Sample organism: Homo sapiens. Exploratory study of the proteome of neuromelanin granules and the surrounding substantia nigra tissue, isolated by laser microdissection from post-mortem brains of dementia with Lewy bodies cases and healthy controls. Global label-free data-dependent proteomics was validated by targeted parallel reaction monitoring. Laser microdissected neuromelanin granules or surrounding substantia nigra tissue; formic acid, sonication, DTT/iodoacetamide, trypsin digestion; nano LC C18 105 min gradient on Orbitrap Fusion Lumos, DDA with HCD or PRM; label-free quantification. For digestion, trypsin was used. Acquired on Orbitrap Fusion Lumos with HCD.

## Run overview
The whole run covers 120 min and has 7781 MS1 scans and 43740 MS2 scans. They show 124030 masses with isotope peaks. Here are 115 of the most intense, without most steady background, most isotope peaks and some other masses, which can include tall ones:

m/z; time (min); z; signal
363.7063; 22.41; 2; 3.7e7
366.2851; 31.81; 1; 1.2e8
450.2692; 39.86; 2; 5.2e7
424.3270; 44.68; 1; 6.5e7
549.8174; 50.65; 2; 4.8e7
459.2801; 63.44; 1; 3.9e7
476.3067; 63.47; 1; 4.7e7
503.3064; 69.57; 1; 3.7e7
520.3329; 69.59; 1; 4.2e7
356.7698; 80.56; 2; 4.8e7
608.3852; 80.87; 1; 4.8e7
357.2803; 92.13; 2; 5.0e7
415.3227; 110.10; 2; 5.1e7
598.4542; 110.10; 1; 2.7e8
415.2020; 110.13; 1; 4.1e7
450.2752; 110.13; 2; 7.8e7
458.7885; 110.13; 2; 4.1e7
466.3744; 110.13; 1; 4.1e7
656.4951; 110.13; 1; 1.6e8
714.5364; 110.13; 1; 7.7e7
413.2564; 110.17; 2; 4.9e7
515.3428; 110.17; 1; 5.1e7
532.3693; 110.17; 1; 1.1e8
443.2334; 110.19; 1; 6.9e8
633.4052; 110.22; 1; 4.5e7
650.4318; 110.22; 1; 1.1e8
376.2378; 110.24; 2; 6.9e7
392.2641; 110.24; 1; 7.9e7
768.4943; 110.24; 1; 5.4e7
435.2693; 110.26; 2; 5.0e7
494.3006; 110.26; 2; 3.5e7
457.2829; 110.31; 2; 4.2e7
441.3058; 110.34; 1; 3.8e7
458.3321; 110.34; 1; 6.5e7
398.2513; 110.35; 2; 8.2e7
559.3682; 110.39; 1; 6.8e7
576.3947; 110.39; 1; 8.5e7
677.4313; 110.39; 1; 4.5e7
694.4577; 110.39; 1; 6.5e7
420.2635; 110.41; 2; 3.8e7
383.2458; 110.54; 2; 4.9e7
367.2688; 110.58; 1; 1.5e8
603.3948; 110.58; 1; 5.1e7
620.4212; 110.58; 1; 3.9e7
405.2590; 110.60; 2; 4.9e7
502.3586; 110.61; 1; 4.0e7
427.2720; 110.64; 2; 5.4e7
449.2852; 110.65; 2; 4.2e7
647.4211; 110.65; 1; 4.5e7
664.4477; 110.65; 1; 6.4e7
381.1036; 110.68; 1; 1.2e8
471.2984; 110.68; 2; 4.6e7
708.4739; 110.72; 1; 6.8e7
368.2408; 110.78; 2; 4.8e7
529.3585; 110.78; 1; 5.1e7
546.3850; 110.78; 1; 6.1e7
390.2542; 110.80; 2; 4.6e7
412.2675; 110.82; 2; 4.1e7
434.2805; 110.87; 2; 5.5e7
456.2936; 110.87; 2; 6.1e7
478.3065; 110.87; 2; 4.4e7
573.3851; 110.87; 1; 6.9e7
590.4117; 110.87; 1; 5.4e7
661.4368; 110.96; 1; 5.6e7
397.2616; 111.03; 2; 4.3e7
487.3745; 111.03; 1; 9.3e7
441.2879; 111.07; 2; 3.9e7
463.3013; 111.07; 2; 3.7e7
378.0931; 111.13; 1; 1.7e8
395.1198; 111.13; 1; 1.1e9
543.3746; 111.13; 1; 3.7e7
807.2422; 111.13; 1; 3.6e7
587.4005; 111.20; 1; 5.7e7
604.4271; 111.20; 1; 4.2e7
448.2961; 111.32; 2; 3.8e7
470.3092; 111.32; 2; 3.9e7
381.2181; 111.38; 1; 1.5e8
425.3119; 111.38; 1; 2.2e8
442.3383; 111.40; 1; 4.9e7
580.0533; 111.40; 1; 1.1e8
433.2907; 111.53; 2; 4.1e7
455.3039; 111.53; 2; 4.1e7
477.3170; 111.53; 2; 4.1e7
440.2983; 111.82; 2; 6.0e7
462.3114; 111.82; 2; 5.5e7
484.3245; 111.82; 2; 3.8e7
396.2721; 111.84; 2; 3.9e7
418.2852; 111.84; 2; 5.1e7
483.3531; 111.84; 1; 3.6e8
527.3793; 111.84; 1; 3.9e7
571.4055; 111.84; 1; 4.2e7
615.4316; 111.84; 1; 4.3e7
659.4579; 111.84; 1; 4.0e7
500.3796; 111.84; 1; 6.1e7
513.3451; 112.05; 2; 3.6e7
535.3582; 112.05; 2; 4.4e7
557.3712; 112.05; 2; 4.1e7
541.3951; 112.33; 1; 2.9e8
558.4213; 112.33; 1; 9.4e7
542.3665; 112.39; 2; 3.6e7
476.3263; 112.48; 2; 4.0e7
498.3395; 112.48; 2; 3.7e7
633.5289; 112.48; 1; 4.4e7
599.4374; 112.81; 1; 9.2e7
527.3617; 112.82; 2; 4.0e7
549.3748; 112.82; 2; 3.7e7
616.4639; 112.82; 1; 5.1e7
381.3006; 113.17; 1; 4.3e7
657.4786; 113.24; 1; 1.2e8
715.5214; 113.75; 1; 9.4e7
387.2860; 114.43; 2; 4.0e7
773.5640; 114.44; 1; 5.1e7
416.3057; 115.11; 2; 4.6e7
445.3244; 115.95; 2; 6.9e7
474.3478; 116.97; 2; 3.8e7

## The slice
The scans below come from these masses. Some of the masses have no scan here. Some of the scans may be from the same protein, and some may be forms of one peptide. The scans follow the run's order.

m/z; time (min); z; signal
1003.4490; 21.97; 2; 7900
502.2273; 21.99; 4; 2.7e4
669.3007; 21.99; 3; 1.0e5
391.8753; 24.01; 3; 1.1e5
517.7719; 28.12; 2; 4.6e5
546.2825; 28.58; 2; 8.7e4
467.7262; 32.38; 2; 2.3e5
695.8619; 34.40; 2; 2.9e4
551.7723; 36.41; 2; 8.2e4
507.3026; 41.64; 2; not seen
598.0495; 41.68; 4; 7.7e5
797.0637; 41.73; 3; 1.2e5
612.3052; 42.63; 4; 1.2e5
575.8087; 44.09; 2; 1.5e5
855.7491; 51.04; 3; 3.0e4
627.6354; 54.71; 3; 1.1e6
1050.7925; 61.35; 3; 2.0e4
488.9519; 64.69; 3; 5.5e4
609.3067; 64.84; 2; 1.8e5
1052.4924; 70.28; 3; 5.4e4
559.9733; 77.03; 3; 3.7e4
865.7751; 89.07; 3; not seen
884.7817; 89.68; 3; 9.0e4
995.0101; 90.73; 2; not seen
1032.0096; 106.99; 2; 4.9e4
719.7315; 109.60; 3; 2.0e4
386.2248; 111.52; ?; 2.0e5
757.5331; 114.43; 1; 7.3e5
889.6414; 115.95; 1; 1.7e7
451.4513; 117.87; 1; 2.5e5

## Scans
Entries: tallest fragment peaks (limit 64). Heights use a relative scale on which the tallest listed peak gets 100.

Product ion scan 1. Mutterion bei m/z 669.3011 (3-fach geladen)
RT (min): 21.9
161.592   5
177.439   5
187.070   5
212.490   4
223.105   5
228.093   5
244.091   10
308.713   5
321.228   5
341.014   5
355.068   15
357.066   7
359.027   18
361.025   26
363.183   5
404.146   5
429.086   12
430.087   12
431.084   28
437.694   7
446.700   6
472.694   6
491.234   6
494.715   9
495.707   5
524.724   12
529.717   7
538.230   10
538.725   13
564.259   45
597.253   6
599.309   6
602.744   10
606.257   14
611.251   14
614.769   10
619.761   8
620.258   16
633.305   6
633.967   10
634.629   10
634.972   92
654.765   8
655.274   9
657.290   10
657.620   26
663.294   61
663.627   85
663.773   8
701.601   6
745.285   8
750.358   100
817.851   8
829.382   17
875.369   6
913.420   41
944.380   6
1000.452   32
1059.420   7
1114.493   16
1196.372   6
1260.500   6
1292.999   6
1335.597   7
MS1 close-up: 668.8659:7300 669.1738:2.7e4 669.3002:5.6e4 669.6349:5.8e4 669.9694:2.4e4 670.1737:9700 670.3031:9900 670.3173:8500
Ion assignments: 244.091: b2, 363.183: y3, 437.694: b7-H2O 2+, 446.700: b7 2+, 491.234: b4-H2O, 494.715: b8-H2O 2+, 538.230: b9-H2O 2+, 538.725: b9-NH3 2+, 564.259: y5, 619.761: b10-H2O 2+, 620.258: b10-NH3 2+, 655.274: b5-NH3, 663.294: p-H2O 3+, 663.627: p-NH3 3+, 663.773: b11-NH3 2+, 750.358: y7, 817.851: y14 2+, 875.369: b7-NH3, 913.420: y8, 1000.452: y9, 1114.493: y10
Best hit: QDKHYGYNSYSVSNSEK
Conf.: 99%
Also possible: none

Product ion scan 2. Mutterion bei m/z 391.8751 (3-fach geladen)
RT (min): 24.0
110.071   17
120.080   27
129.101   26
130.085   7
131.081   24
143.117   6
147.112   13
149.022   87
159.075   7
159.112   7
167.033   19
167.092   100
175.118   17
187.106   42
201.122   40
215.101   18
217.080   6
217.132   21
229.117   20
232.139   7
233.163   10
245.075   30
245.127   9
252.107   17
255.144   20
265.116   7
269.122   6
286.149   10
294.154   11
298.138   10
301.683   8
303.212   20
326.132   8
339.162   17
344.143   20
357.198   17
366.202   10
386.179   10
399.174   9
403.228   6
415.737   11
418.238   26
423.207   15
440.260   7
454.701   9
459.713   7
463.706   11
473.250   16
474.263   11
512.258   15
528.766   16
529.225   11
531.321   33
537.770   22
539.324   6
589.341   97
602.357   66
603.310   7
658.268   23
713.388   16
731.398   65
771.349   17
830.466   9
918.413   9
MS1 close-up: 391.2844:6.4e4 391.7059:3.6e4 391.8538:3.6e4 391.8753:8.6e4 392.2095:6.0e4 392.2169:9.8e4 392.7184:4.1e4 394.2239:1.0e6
Ion assignments: 129.101: y1-H2O, 130.085: y1-NH3, 147.112: y1, 201.122: a2, 229.117: b2, 301.683: y5 2+, 303.212: y2, 326.132: b3-H2O, 344.143: b3, 357.198: y6-H2O 2+, 366.202: y6 2+, 415.737: y7 2+, 418.238: y3, 473.250: y8 2+, 528.766: y9-H2O 2+, 531.321: y4, 537.770: y9 2+, 602.357: y5, 713.388: y6-H2O, 731.398: y6, 830.466: y7
Best hit: VEDVEALDRK
Conf.: 99%
Also possible: none

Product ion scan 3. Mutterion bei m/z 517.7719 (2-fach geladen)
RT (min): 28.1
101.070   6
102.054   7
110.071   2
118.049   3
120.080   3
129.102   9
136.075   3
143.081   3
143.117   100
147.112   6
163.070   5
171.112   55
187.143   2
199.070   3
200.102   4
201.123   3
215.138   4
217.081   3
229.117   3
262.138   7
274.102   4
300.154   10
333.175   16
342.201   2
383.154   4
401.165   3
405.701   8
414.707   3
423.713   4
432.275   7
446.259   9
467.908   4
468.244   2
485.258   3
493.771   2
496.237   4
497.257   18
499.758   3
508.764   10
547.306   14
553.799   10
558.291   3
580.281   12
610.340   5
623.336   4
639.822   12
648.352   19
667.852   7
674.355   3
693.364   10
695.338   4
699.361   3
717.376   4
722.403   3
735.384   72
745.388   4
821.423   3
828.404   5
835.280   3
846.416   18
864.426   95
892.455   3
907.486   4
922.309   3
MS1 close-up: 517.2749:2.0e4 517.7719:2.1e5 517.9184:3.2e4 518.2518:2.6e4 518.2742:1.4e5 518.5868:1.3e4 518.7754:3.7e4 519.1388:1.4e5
Ion assignments: 102.054: immonium E, 129.102: y1-H2O, 143.117: a2, 147.112: y1, 171.112: b2, 187.143: internal TL-CO, 199.070: internal ES-H2O, 215.138: internal TL, 217.081: internal ES, 262.138: y2, 300.154: b3, 333.175: y3, 423.713: y8-H2O 2+, 446.259: y4, 508.764: p-H2O 2+, 547.306: y5, 648.352: y6, 717.376: y7-H2O, 735.384: y7, 846.416: y8-H2O, 864.426: y8
Best hit: GLESTTLADK
Conf.: 99%
Also possible: none

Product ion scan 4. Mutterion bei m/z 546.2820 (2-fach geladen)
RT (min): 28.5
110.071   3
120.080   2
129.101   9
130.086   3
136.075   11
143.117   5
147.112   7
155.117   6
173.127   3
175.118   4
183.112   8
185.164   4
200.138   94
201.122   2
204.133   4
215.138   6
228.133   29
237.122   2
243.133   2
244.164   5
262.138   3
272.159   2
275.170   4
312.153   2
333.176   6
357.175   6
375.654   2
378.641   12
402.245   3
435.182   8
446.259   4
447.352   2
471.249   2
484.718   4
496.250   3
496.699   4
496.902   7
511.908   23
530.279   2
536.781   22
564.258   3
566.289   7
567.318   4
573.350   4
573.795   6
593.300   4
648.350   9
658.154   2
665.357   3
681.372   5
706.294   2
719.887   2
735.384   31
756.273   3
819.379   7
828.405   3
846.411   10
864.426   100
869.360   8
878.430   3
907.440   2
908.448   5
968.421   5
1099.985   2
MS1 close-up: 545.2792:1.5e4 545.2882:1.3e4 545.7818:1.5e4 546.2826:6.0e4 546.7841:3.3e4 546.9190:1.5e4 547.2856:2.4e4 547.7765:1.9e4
Against scan 3, the neutral mass is about 57.02 Da heavier. The peaks in common include scan 3's y1, y2, y3, y4, y6, y7 and y8. Moved by the same mass: that scan's b2 to 228.133, b3 to 357.175.
Ion assignments: 129.101: y1-H2O, 130.086: y1-NH3, 147.112: y1, 200.138: a2, 215.138: internal TL, 228.133: b2, 243.133: internal LE, 262.138: y2, 333.176: y3, 357.175: b3, 446.259: y4, 530.279: y5-NH3, 648.350: y6, 735.384: y7, 846.411: y8-H2O, 864.426: y8
Best hit: [Carbamidomethyl]-GLESTTLADK
Conf.: 70%
Also possible: none

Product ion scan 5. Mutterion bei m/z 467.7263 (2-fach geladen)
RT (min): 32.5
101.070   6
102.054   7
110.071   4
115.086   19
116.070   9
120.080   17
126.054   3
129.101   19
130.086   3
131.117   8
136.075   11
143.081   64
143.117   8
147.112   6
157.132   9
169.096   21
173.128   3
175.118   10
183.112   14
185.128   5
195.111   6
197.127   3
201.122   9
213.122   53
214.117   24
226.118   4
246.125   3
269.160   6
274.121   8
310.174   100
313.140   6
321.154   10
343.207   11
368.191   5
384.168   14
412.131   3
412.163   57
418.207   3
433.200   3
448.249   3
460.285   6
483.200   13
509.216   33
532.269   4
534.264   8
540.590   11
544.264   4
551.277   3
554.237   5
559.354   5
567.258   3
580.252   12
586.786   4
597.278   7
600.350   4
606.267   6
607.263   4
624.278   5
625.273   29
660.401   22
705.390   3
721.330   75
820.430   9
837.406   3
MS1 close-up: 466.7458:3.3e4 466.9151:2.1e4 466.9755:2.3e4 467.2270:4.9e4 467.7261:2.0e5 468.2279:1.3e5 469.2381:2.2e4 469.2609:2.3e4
Ion assignments: 115.086: a2, 116.070: y1, 143.081: b2, 169.096: internal AP, 195.111: y2-H2O, 213.122: y2, 214.117: b3, 226.118: internal APG, 310.174: y3, 368.191: b5, 412.163: internal PGPC[Carbamidomethyl], 509.216: internal PGPC[Carbamidomethyl]P, 567.258: y5, 597.278: a7, 606.267: internal PGPC[Carbamidomethyl]PP, 607.263: b7-H2O, 624.278: y6, 625.273: b7, 721.330: y7
Best hit: AAAPGPC[Carbamidomethyl]PPP
Conf.: 99%
Also possible: none

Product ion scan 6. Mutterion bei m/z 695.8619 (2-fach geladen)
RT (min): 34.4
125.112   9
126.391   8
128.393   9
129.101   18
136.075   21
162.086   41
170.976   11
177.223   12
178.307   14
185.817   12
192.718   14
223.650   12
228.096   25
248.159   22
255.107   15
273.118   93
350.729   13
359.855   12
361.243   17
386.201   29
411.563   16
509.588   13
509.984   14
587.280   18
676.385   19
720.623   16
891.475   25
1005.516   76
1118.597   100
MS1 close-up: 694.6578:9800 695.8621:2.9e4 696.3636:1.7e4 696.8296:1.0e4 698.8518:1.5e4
Ion assignments: 129.101: y1-H2O, 248.159: y2, 255.107: b2-H2O, 273.118: b2, 361.243: y3, 386.201: b3, 587.280: b5, 676.385: y6, 891.475: y8, 1005.516: y9, 1118.597: y10
Best hit: [Carbamidomethyl]-SQLNSQSVEITK
Conf.: 75%
Also possible: none

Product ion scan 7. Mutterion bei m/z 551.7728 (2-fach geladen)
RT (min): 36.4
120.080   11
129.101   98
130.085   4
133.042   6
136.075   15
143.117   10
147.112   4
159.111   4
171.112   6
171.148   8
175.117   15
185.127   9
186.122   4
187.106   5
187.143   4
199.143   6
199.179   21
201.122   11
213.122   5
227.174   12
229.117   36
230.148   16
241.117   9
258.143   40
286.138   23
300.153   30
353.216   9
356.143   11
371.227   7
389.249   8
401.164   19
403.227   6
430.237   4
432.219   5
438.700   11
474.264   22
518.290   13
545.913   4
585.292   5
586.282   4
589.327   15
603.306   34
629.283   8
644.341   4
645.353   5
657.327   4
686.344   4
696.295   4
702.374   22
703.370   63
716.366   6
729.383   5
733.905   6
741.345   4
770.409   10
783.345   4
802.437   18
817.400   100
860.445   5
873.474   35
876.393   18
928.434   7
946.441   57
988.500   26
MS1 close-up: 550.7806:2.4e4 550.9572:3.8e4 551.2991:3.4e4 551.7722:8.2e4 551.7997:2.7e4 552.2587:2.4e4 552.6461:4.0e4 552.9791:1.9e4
Ion assignments: 129.101: a1, 175.117: y1, 185.127: internal AL, 201.122: internal VE-CO, 229.117: internal VE, 258.143: a2, 286.138: b2, 300.153: internal VEA, 401.164: b3, 403.227: y3, 474.264: y4, 585.292: y5-H2O, 586.282: y5-NH3, 603.306: y5, 702.374: y6, 817.400: y7, 946.441: y8
Best hit: [Carbamidomethyl]-VEDVEALDR
Conf.: 85%
Also possible: none

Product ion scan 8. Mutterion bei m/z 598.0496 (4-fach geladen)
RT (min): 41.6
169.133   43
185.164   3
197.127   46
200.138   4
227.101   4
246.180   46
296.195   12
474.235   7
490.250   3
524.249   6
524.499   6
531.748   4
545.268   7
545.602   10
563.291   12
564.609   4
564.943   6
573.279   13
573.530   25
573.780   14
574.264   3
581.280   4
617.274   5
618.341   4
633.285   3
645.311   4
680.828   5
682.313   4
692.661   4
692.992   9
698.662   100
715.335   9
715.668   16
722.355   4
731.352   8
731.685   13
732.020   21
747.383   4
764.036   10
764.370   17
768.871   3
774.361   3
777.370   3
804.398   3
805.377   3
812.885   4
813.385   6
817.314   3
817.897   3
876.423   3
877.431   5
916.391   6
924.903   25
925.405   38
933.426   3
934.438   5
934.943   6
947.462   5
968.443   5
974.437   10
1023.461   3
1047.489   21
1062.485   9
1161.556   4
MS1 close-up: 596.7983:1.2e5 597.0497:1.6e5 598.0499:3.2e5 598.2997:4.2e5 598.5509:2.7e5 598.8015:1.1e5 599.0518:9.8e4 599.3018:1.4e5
Ion assignments: 169.133: a2, 197.127: b2, 227.101: internal PE, 246.180: y2, 296.195: b3, 474.235: y8 2+, 490.250: y4, 524.249: y18 4+, 524.499: y18 4+ M+1, 531.748: y9 2+, 573.279: y20 4+, 573.530: y20 4+ M+1, 573.780: y20 4+ M+2, 581.280: y10 2+, 618.341: y5, 633.285: internal PEDKY, 645.311: y11 2+, 680.828: y12 2+, 698.662: y18 3+, 715.335: b19 3+, 715.668: b19 3+ M+1, 731.352: y13 2+, 731.685: y19 3+, 732.020: y19 3+ M+1, 747.383: y6, 764.036: y20 3+, 764.370: y20 3+ M+1, 812.885: y14 2+, 813.385: b15-NH3 2+, 876.423: y7, 934.438: y16 2+, 934.943: y16 2+ M+1, 947.462: y8, 1047.489: y18 2+, 1062.485: y9, 1161.556: y10
Best hit: VPVPEDKYTAQVDAEEKEDVK
Conf.: 99%
Also possible: none

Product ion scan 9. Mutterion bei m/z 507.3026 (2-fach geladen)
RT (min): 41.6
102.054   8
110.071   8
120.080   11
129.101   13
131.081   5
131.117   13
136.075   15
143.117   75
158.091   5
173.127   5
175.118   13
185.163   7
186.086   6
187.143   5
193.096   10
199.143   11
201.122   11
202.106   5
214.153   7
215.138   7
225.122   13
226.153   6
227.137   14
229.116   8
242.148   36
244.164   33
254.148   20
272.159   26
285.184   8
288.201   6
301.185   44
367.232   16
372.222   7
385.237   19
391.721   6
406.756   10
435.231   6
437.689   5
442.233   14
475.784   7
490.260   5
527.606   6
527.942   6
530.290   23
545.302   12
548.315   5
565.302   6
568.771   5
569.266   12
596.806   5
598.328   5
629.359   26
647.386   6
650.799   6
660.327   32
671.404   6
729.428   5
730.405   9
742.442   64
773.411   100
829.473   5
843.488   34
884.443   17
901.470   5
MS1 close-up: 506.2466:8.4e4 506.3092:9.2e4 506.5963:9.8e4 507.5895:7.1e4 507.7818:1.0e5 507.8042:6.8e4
Ion assignments: 129.101: y1-H2O, 143.117: a1, 187.143: internal TL-CO, 215.138: internal TL, 244.164: a2, 254.148: b2-H2O, 272.159: b2, 301.185: y3, 367.232: b3-H2O, 372.222: y4, 530.290: y6, 629.359: y7, 742.442: y8, 843.488: y9
Best hit: [Carbamidomethyl]-ITLVSAAPGK
Conf.: 80%
Also possible: none

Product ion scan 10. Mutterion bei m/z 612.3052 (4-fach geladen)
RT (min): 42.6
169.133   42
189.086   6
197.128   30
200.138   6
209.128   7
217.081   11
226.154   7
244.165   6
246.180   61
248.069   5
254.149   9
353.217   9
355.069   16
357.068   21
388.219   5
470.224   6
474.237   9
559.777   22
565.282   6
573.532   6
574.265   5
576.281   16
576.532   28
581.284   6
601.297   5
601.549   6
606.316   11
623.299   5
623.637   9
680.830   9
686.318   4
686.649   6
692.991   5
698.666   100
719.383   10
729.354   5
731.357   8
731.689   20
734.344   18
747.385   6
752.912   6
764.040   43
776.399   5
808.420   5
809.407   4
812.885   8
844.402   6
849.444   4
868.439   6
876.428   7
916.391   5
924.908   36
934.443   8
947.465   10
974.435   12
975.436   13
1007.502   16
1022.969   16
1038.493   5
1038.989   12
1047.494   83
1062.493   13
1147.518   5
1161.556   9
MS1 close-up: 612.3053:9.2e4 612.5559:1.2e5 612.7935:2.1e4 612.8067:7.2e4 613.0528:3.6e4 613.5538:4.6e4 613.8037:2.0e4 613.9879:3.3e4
Compared with scan 8, this peptide measures about 57.02 Da heavier. Shared peaks include that scan's y12 2+, y13 2+, y14 2+, y16 2+, y18 2+, y18 3+, y19 3+ and y20 3+. Shifted by that mass, divided by the ion's charge: that scan's b2 to 254.149, b3 to 353.217, b19 3+ to 734.344.
Ion assignments: 169.133: internal PV-CO, 197.128: internal PV, 226.154: a2, 246.180: y2, 254.149: b2, 353.217: b3, 470.224: internal PEDK, 474.237: y8 2+, 581.284: y10 2+, 623.299: y16 3+, 623.637: y16 3+ M+1, 680.830: y12 2+, 698.666: y18 3+, 731.357: y13 2+, 731.689: y19 3+, 734.344: b19 3+, 747.385: y6, 764.040: y20 3+, 812.885: y14 2+, 876.428: y7, 934.443: y16 2+, 947.465: y8, 1038.493: y18-H2O 2+, 1038.989: y18-NH3 2+, 1047.494: y18 2+, 1062.493: y9, 1161.556: y10
Best hit: [Carbamidomethyl]-VPVPEDKYTAQVDAEEKEDVK
Conf.: 75%
Also possible: none

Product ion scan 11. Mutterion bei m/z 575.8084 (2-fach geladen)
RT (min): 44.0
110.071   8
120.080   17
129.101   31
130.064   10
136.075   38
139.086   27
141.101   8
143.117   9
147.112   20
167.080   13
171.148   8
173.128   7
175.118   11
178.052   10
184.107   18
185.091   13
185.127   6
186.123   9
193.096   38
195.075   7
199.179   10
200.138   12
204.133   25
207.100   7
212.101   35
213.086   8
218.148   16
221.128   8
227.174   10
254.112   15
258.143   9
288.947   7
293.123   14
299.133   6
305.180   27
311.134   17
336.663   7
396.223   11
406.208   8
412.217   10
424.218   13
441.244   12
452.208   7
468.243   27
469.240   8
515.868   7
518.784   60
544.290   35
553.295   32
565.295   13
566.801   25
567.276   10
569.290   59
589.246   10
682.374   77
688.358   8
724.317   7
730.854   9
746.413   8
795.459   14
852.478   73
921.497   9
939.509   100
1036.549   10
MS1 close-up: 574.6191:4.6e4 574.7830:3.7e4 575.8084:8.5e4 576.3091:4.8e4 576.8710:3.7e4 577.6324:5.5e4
Ion assignments: 129.101: y1-H2O, 136.075: immonium Y, 147.112: y1, 167.080: internal PS-H2O, 184.107: a2, 185.091: internal PS, 186.123: y2-H2O, 199.179: internal LL-CO, 204.133: y2, 212.101: b2, 227.174: internal LL, 258.143: internal SGL, 299.133: b3, 305.180: y3, 441.244: a5, 468.243: y4, 469.240: b5, 518.784: y10 2+, 566.801: p-H2O 2+, 569.290: y5, 682.374: y6, 795.459: y7, 852.478: y8, 921.497: y9-H2O, 939.509: y9
Best hit: [Carbamidomethyl]-GPSGLLTYTGK
Conf.: 45%
Also possible: none

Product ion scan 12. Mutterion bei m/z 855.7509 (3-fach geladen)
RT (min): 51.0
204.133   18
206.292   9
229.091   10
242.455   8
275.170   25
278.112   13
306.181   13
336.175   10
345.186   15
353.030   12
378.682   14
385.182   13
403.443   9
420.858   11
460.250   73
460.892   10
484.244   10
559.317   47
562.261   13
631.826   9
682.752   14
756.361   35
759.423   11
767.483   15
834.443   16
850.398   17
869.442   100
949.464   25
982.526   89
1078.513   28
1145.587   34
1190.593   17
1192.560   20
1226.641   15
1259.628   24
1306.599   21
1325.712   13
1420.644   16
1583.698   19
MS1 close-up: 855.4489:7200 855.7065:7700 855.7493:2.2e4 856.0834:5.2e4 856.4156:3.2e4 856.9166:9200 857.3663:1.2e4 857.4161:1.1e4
Ion assignments: no ion series assigned
Best hit: unknown

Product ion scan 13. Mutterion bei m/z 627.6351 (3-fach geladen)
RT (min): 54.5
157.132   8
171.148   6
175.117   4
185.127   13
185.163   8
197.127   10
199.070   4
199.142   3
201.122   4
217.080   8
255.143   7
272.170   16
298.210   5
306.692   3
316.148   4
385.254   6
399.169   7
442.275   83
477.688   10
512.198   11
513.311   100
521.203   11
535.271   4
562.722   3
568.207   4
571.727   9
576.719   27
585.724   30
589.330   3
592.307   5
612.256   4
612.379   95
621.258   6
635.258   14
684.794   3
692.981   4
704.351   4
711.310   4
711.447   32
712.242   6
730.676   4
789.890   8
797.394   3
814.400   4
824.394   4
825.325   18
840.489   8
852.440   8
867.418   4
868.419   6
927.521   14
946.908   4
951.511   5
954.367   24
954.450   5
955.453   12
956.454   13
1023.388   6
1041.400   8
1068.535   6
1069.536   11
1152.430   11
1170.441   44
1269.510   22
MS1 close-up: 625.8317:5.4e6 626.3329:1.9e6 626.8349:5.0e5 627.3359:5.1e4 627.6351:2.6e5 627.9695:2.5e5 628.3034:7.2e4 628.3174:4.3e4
Ion assignments: 171.148: internal VV-CO, 175.117: y1, 199.070: internal ES-H2O, 199.142: internal VV, 217.080: internal ES, 255.143: y2-NH3, 272.170: y2, 306.692: y6 2+, 316.148: internal SEV, 385.254: y3, 442.275: y4, 477.688: b8 2+, 512.198: b9-H2O 2+, 513.311: y5, 521.203: b9 2+, 576.719: b10-H2O 2+, 585.724: b10 2+, 612.379: y6, 635.258: b11 2+, 684.794: b12 2+, 711.310: b13-H2O 2+, 711.447: y7, 712.242: b6, 825.325: b7, 840.489: y8, 927.521: y9, 954.367: b8, 1023.388: b9-H2O, 1041.400: b9, 1152.430: b10-H2O, 1170.441: b10, 1269.510: b11
Best hit: GQDH[Carbamidomethyl]C[Carbamidomethyl]GIESEVVAGIPR
Conf.: 35%
Also possible: [Carbamidomethyl]-GQDHC[Carbamidomethyl]GIESEVVAGIPR [25%]; GQD[Carbamidomethyl]HC[Carbamidomethyl]GIESEVVAGIPR [10%]
The doubt is over which residue is modified.

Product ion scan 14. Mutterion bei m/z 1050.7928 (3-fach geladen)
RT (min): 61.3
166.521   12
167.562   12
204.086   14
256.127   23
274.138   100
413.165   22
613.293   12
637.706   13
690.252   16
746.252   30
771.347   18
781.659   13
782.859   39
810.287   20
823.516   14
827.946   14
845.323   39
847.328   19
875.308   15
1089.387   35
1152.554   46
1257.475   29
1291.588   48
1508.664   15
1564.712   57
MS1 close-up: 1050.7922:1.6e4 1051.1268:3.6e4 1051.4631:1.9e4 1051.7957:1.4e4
Ion assignments: no ion series assigned
Best hit: no peptide assigned

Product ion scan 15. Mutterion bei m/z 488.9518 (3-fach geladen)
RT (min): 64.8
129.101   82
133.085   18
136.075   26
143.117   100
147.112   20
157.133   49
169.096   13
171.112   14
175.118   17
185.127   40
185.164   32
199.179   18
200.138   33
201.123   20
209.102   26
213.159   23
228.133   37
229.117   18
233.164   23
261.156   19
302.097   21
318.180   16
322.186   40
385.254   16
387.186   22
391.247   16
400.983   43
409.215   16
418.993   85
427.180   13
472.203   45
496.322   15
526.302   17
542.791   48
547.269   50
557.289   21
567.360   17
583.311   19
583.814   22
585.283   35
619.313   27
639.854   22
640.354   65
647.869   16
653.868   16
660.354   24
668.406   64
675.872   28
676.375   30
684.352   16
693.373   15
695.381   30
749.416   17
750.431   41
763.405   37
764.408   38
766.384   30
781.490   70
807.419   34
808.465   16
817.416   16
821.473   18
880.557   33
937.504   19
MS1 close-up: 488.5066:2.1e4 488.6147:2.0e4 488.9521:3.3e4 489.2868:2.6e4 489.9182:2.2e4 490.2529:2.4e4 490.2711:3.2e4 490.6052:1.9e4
Ion assignments: 129.101: y1-H2O, 143.117: a1, 147.112: y1, 171.112: b1, 200.138: a2, 228.133: b2, 302.097: internal GED, 391.247: y7 2+, 409.215: internal TAHV, 472.203: b4, 496.322: y4, 557.289: a5, 567.360: y5, 585.283: b5, 647.869: y12 2+, 668.406: y6, 684.352: b6, 781.490: y7, 880.557: y8
Best hit: [Carbamidomethyl]-LGEDIVITAHVLK
Conf.: 70%
Also possible: none

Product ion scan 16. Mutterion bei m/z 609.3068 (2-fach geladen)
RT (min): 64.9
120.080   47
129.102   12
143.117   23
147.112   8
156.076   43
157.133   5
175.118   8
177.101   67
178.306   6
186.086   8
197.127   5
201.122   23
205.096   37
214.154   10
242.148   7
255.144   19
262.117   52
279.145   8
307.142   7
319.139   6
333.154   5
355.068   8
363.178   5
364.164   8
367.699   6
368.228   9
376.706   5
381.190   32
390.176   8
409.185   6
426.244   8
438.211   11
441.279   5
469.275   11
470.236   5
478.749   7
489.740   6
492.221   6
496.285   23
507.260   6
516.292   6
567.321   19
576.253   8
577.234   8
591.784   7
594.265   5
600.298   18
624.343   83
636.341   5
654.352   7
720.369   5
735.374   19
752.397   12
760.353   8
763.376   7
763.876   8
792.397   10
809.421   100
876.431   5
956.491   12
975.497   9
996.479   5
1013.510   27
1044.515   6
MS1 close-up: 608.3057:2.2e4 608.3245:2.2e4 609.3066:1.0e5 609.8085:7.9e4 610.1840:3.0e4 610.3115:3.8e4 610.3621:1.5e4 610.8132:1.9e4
Ion assignments: 120.080: immonium F, 156.076: y1, 177.101: a2, 186.086: internal GQ, 205.096: b2, 242.148: internal GAL, 255.144: y2, 262.117: b3, 333.154: internal FGQ, 368.228: y3, 376.706: y8 2+, 381.190: a4, 390.176: internal GFGQ, 409.185: b4, 470.236: y10-NH3 2+, 478.749: y10 2+, 496.285: y5, 507.260: y11 2+, 567.321: y6, 576.253: b6-H2O, 577.234: b6-NH3, 594.265: b6, 600.298: p-H2O 2+, 624.343: y7, 735.374: y8-NH3, 752.397: y8, 792.397: y9-NH3, 809.421: y9, 956.491: y10, 996.479: y11-NH3, 1013.510: y11, 1044.515: b12-H2O
Best hit: GFGFGQGAGALVH
Conf.: 99%
Also possible: none

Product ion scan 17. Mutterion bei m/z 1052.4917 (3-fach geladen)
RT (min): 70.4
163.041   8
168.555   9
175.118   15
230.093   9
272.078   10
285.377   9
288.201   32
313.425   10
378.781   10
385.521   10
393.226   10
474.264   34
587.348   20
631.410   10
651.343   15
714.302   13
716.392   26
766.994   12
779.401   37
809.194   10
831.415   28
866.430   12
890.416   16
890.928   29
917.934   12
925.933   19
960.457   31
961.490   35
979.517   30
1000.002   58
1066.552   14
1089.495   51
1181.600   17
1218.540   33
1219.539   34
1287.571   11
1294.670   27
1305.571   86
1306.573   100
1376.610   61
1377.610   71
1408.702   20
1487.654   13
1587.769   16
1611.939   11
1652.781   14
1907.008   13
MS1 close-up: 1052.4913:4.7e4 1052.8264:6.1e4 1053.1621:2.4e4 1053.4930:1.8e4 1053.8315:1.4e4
Ion assignments: 175.118: y1, 288.201: y2, 474.264: y4, 587.348: y5, 651.343: b6, 716.392: y6, 779.401: b7, 831.415: y7, 866.430: b8, 890.416: b16 2+, 925.933: b17 2+, 960.457: y8, 979.517: b9, 1066.552: b10, 1089.495: y9, 1218.540: y10, 1219.539: y10 M+1, 1287.571: y11-H2O, 1294.670: b12, 1305.571: y11, 1306.573: y11 M+1, 1376.610: y12, 1377.610: y12 M+1, 1408.702: b13, 1487.654: y13-NH3
Best hit: IAESHLQSISN[Deamidated]LNENQASEEEDELGELR
Conf.: 70%
Also possible: IAESHLQSISNLN[Deamidated]ENQASEEEDELGELR [20%]
The doubt is over which residue is modified.

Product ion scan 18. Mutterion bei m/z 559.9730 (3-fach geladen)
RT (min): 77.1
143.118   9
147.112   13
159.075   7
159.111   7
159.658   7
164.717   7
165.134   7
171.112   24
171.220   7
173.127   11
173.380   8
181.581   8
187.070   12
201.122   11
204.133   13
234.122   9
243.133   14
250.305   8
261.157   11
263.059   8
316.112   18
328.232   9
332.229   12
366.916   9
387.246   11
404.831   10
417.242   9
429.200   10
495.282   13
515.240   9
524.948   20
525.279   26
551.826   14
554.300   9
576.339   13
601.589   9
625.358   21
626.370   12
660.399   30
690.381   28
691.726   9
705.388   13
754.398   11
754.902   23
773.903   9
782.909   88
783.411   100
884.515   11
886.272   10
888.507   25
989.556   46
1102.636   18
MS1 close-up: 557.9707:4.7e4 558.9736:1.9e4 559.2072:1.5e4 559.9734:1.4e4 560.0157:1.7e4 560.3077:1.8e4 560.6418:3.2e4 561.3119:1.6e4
Ion assignments: 143.118: a2, 147.112: y1, 159.075: internal GE-CO, 171.112: b2, 173.127: internal LS-CO, 187.070: internal GE, 201.122: internal LS, 261.157: internal FL, 316.112: internal GEE, 332.229: y2, 387.246: y6 2+, 495.282: y8 2+, 551.826: y9 2+, 554.300: p-NH3 3+, 625.358: y10 2+, 660.399: y5, 754.398: y12 2+, 773.903: y13-H2O 2+, 782.909: y13 2+, 783.411: y13 2+ M+1, 888.507: y7, 989.556: y8, 1102.636: y9
Best hit: IGEEFLTDLSQLK[Carbamidomethyl]K
Conf.: 50%
Also possible: IGEEFLTDLSQLKK[Carbamidomethyl] [25%]
The doubt is over which residue is modified.

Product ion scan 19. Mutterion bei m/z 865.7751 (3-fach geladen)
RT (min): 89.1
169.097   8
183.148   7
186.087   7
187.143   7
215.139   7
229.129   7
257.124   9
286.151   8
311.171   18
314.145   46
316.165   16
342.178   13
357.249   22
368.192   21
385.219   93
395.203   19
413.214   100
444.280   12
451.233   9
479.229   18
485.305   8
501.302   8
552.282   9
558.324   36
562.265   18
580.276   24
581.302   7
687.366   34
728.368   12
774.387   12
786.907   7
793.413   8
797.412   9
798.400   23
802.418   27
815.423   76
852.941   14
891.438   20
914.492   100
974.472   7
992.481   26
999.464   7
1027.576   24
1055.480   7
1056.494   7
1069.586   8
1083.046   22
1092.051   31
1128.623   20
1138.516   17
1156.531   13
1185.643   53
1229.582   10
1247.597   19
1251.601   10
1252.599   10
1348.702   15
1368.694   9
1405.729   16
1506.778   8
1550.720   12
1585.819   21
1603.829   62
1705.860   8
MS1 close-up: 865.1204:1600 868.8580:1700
Ion assignments: 169.097: internal PA, 186.087: b3, 187.143: internal TL-CO, 215.139: internal TL, 229.129: a4, 257.124: b4, 286.151: a5, 314.145: b5, 316.165: internal PAF, 357.249: y3, 385.219: a6, 395.203: b6-H2O, 413.214: b6, 444.280: y4, 479.229: internal PAFY, 501.302: y5, 558.324: y6, 580.276: internal PAFYT, 581.302: b8, 687.366: y7, 728.368: b9, 793.413: y16-H2O 2+, 797.412: y8-H2O, 798.400: y8-NH3, 802.418: y16 2+, 815.423: y8, 852.941: y17 2+, 891.438: b10, 914.492: y9, 974.472: b11-H2O, 992.481: b11, 1027.576: y10, 1083.046: y21-H2O 2+, 1092.051: y21 2+, 1128.623: y11, 1185.643: y12, 1229.582: b14-H2O, 1247.597: b14, 1348.702: y13, 1405.729: y14, 1506.778: y15, 1550.720: b17-H2O, 1585.819: y16-H2O, 1603.829: y16
Best hit: AGGAGVPAFYTPTGYGTLVQEGGSPIK
Conf.: 99%
Also possible: none

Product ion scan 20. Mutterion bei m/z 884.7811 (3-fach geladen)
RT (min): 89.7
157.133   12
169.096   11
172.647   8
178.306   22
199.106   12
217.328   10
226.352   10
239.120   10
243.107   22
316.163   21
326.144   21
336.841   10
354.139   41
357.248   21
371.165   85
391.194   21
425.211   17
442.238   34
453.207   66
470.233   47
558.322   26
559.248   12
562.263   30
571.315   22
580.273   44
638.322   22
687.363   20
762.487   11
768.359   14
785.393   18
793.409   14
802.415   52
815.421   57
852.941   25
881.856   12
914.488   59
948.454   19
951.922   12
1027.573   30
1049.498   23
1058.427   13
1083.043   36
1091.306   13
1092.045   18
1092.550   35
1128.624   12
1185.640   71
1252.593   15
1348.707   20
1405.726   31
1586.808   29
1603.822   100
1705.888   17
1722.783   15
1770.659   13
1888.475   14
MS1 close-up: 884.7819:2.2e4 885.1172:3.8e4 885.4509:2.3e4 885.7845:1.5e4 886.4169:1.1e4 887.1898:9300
Ion assignments: 169.096: internal PA, 199.106: internal TP, 243.107: b3, 316.163: internal PAF, 357.248: y3, 371.165: b5, 442.238: a6, 470.233: b6, 558.322: y6, 580.273: internal PAFYT, 638.322: b8, 687.363: y7, 785.393: b9, 793.409: y16-H2O 2+, 802.415: y16 2+, 815.421: y8, 852.941: y17 2+, 914.488: y9, 948.454: b10, 1027.573: y10, 1049.498: b11, 1083.043: y21-H2O 2+, 1092.045: y21 2+, 1092.550: y21 2+ M+1, 1128.624: y11, 1185.640: y12, 1348.707: y13, 1405.726: y14, 1586.808: y16-NH3, 1603.822: y16
Best hit: [Carbamidomethyl]-AGGAGVPAFYTPTGYGTLVQEGGSPIK
Conf.: 35%
Also possible: none

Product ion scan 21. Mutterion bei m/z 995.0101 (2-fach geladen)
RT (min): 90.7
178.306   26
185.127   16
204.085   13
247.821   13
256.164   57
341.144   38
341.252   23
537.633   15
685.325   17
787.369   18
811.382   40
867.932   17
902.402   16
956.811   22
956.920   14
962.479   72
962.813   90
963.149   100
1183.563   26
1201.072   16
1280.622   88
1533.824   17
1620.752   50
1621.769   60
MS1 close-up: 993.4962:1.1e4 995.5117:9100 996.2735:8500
Ion assignments: no ion series assigned
Best hit: unassigned

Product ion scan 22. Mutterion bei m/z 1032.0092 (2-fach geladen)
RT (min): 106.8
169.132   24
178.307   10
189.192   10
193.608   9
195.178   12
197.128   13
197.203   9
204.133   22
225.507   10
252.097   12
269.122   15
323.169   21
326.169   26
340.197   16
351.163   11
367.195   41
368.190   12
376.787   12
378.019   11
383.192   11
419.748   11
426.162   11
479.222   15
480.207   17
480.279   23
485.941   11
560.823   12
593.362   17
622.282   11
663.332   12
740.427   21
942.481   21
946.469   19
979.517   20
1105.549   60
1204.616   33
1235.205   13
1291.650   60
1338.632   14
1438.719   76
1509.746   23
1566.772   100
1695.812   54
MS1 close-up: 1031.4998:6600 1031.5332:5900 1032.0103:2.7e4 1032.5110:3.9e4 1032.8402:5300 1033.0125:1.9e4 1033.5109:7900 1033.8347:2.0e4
Ion assignments: no ion series assigned
Best hit: not identified

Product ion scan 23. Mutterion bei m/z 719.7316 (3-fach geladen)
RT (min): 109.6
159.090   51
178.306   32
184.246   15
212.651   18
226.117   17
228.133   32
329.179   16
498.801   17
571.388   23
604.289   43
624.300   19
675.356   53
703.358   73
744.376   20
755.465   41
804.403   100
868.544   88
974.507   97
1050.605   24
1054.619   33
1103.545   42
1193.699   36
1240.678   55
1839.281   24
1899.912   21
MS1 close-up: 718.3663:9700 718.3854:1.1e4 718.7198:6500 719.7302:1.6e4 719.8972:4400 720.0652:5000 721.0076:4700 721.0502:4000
Ion assignments: 159.090: immonium W, 228.133: internal VQ, 604.289: y5, 703.358: y6, 755.465: b7, 804.403: y7, 868.544: b8, 974.507: y9, 1054.619: b9, 1103.545: y10, 1240.678: b11
Best hit: KGLTLIELWEGLTVDDVQK
Conf.: 90%
Also possible: none

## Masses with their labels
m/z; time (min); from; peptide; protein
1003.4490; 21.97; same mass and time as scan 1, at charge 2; QDKHYGYNSYSVSNSEK; CTSB
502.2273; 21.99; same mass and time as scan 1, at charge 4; QDKHYGYNSYSVSNSEK; CTSB
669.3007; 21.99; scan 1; QDKHYGYNSYSVSNSEK; CTSB
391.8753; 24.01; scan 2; VEDVEALDRK; PYGB
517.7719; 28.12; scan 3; GLESTTLADK; CSRP1
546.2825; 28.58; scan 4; [Carbamidomethyl]-GLESTTLADK (uncertain); CSRP1, if the peptide is right
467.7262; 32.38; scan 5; AAAPGPC[Carbamidomethyl]PPP; GPNMB
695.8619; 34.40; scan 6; [Carbamidomethyl]-SQLNSQSVEITK (uncertain); USO1, if the peptide is right
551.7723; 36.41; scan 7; [Carbamidomethyl]-VEDVEALDR; PYGB
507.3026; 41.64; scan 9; [Carbamidomethyl]-ITLVSAAPGK (uncertain); ACOT13, if the peptide is right
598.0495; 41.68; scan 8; VPVPEDKYTAQVDAEEKEDVK; ATP5PD
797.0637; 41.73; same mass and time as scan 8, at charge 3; VPVPEDKYTAQVDAEEKEDVK; ATP5PD
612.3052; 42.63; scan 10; [Carbamidomethyl]-VPVPEDKYTAQVDAEEKEDVK (uncertain); ATP5PD, if the peptide is right
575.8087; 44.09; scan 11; [Carbamidomethyl]-GPSGLLTYTGK (only a guess); CYB5R1, if the peptide is right
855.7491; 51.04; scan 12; not assigned; -
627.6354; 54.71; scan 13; GQDH[Carbamidomethyl]C[Carbamidomethyl]GIESEVVAGIPR (only a guess); CTSB, if the peptide is right
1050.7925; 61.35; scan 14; not assigned; -
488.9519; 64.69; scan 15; [Carbamidomethyl]-LGEDIVITAHVLK (uncertain); ACOT13, if the peptide is right
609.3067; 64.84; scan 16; GFGFGQGAGALVH; CSRP1
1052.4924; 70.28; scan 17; IAESHLQSISN[Deamidated]LNENQASEEEDELGELR (site uncertain); PPP1R1B
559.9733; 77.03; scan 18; IGEEFLTDLSQLK[Carbamidomethyl]K (uncertain); PYGB, if the peptide is right
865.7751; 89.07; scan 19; AGGAGVPAFYTPTGYGTLVQEGGSPIK; OXCT1
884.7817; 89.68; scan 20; [Carbamidomethyl]-AGGAGVPAFYTPTGYGTLVQEGGSPIK (only a guess); OXCT1, if the peptide is right
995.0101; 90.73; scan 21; not assigned; -
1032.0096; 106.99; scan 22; not assigned; -
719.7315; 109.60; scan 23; KGLTLIELWEGLTVDDVQK; OXCT1
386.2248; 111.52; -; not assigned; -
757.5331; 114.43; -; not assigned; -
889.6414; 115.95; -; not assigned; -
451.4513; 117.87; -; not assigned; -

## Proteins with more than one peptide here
- Scans 2 and 7: 2 peptides of Glycogen phosphorylase, brain form (PYGB, P11216). These scans cover residues 716-725 of its 843 residues. Scan 18 may belong here too.
- Scans 3 and 16: 2 peptides of Cysteine and glycine-rich protein 1 (CSRP1, P21291). These scans cover residues 152-161 and 179-191 of its 193 residues. Scan 4 may belong here too.
- Scans 19 and 23: 2 peptides of Succinyl-CoA:3-ketoacid coenzyme A transferase 1, mitochondrial (OXCT1, P55809). These scans cover residues 147-173 and 482-500 of its 520 residues. Scan 20 may belong here too.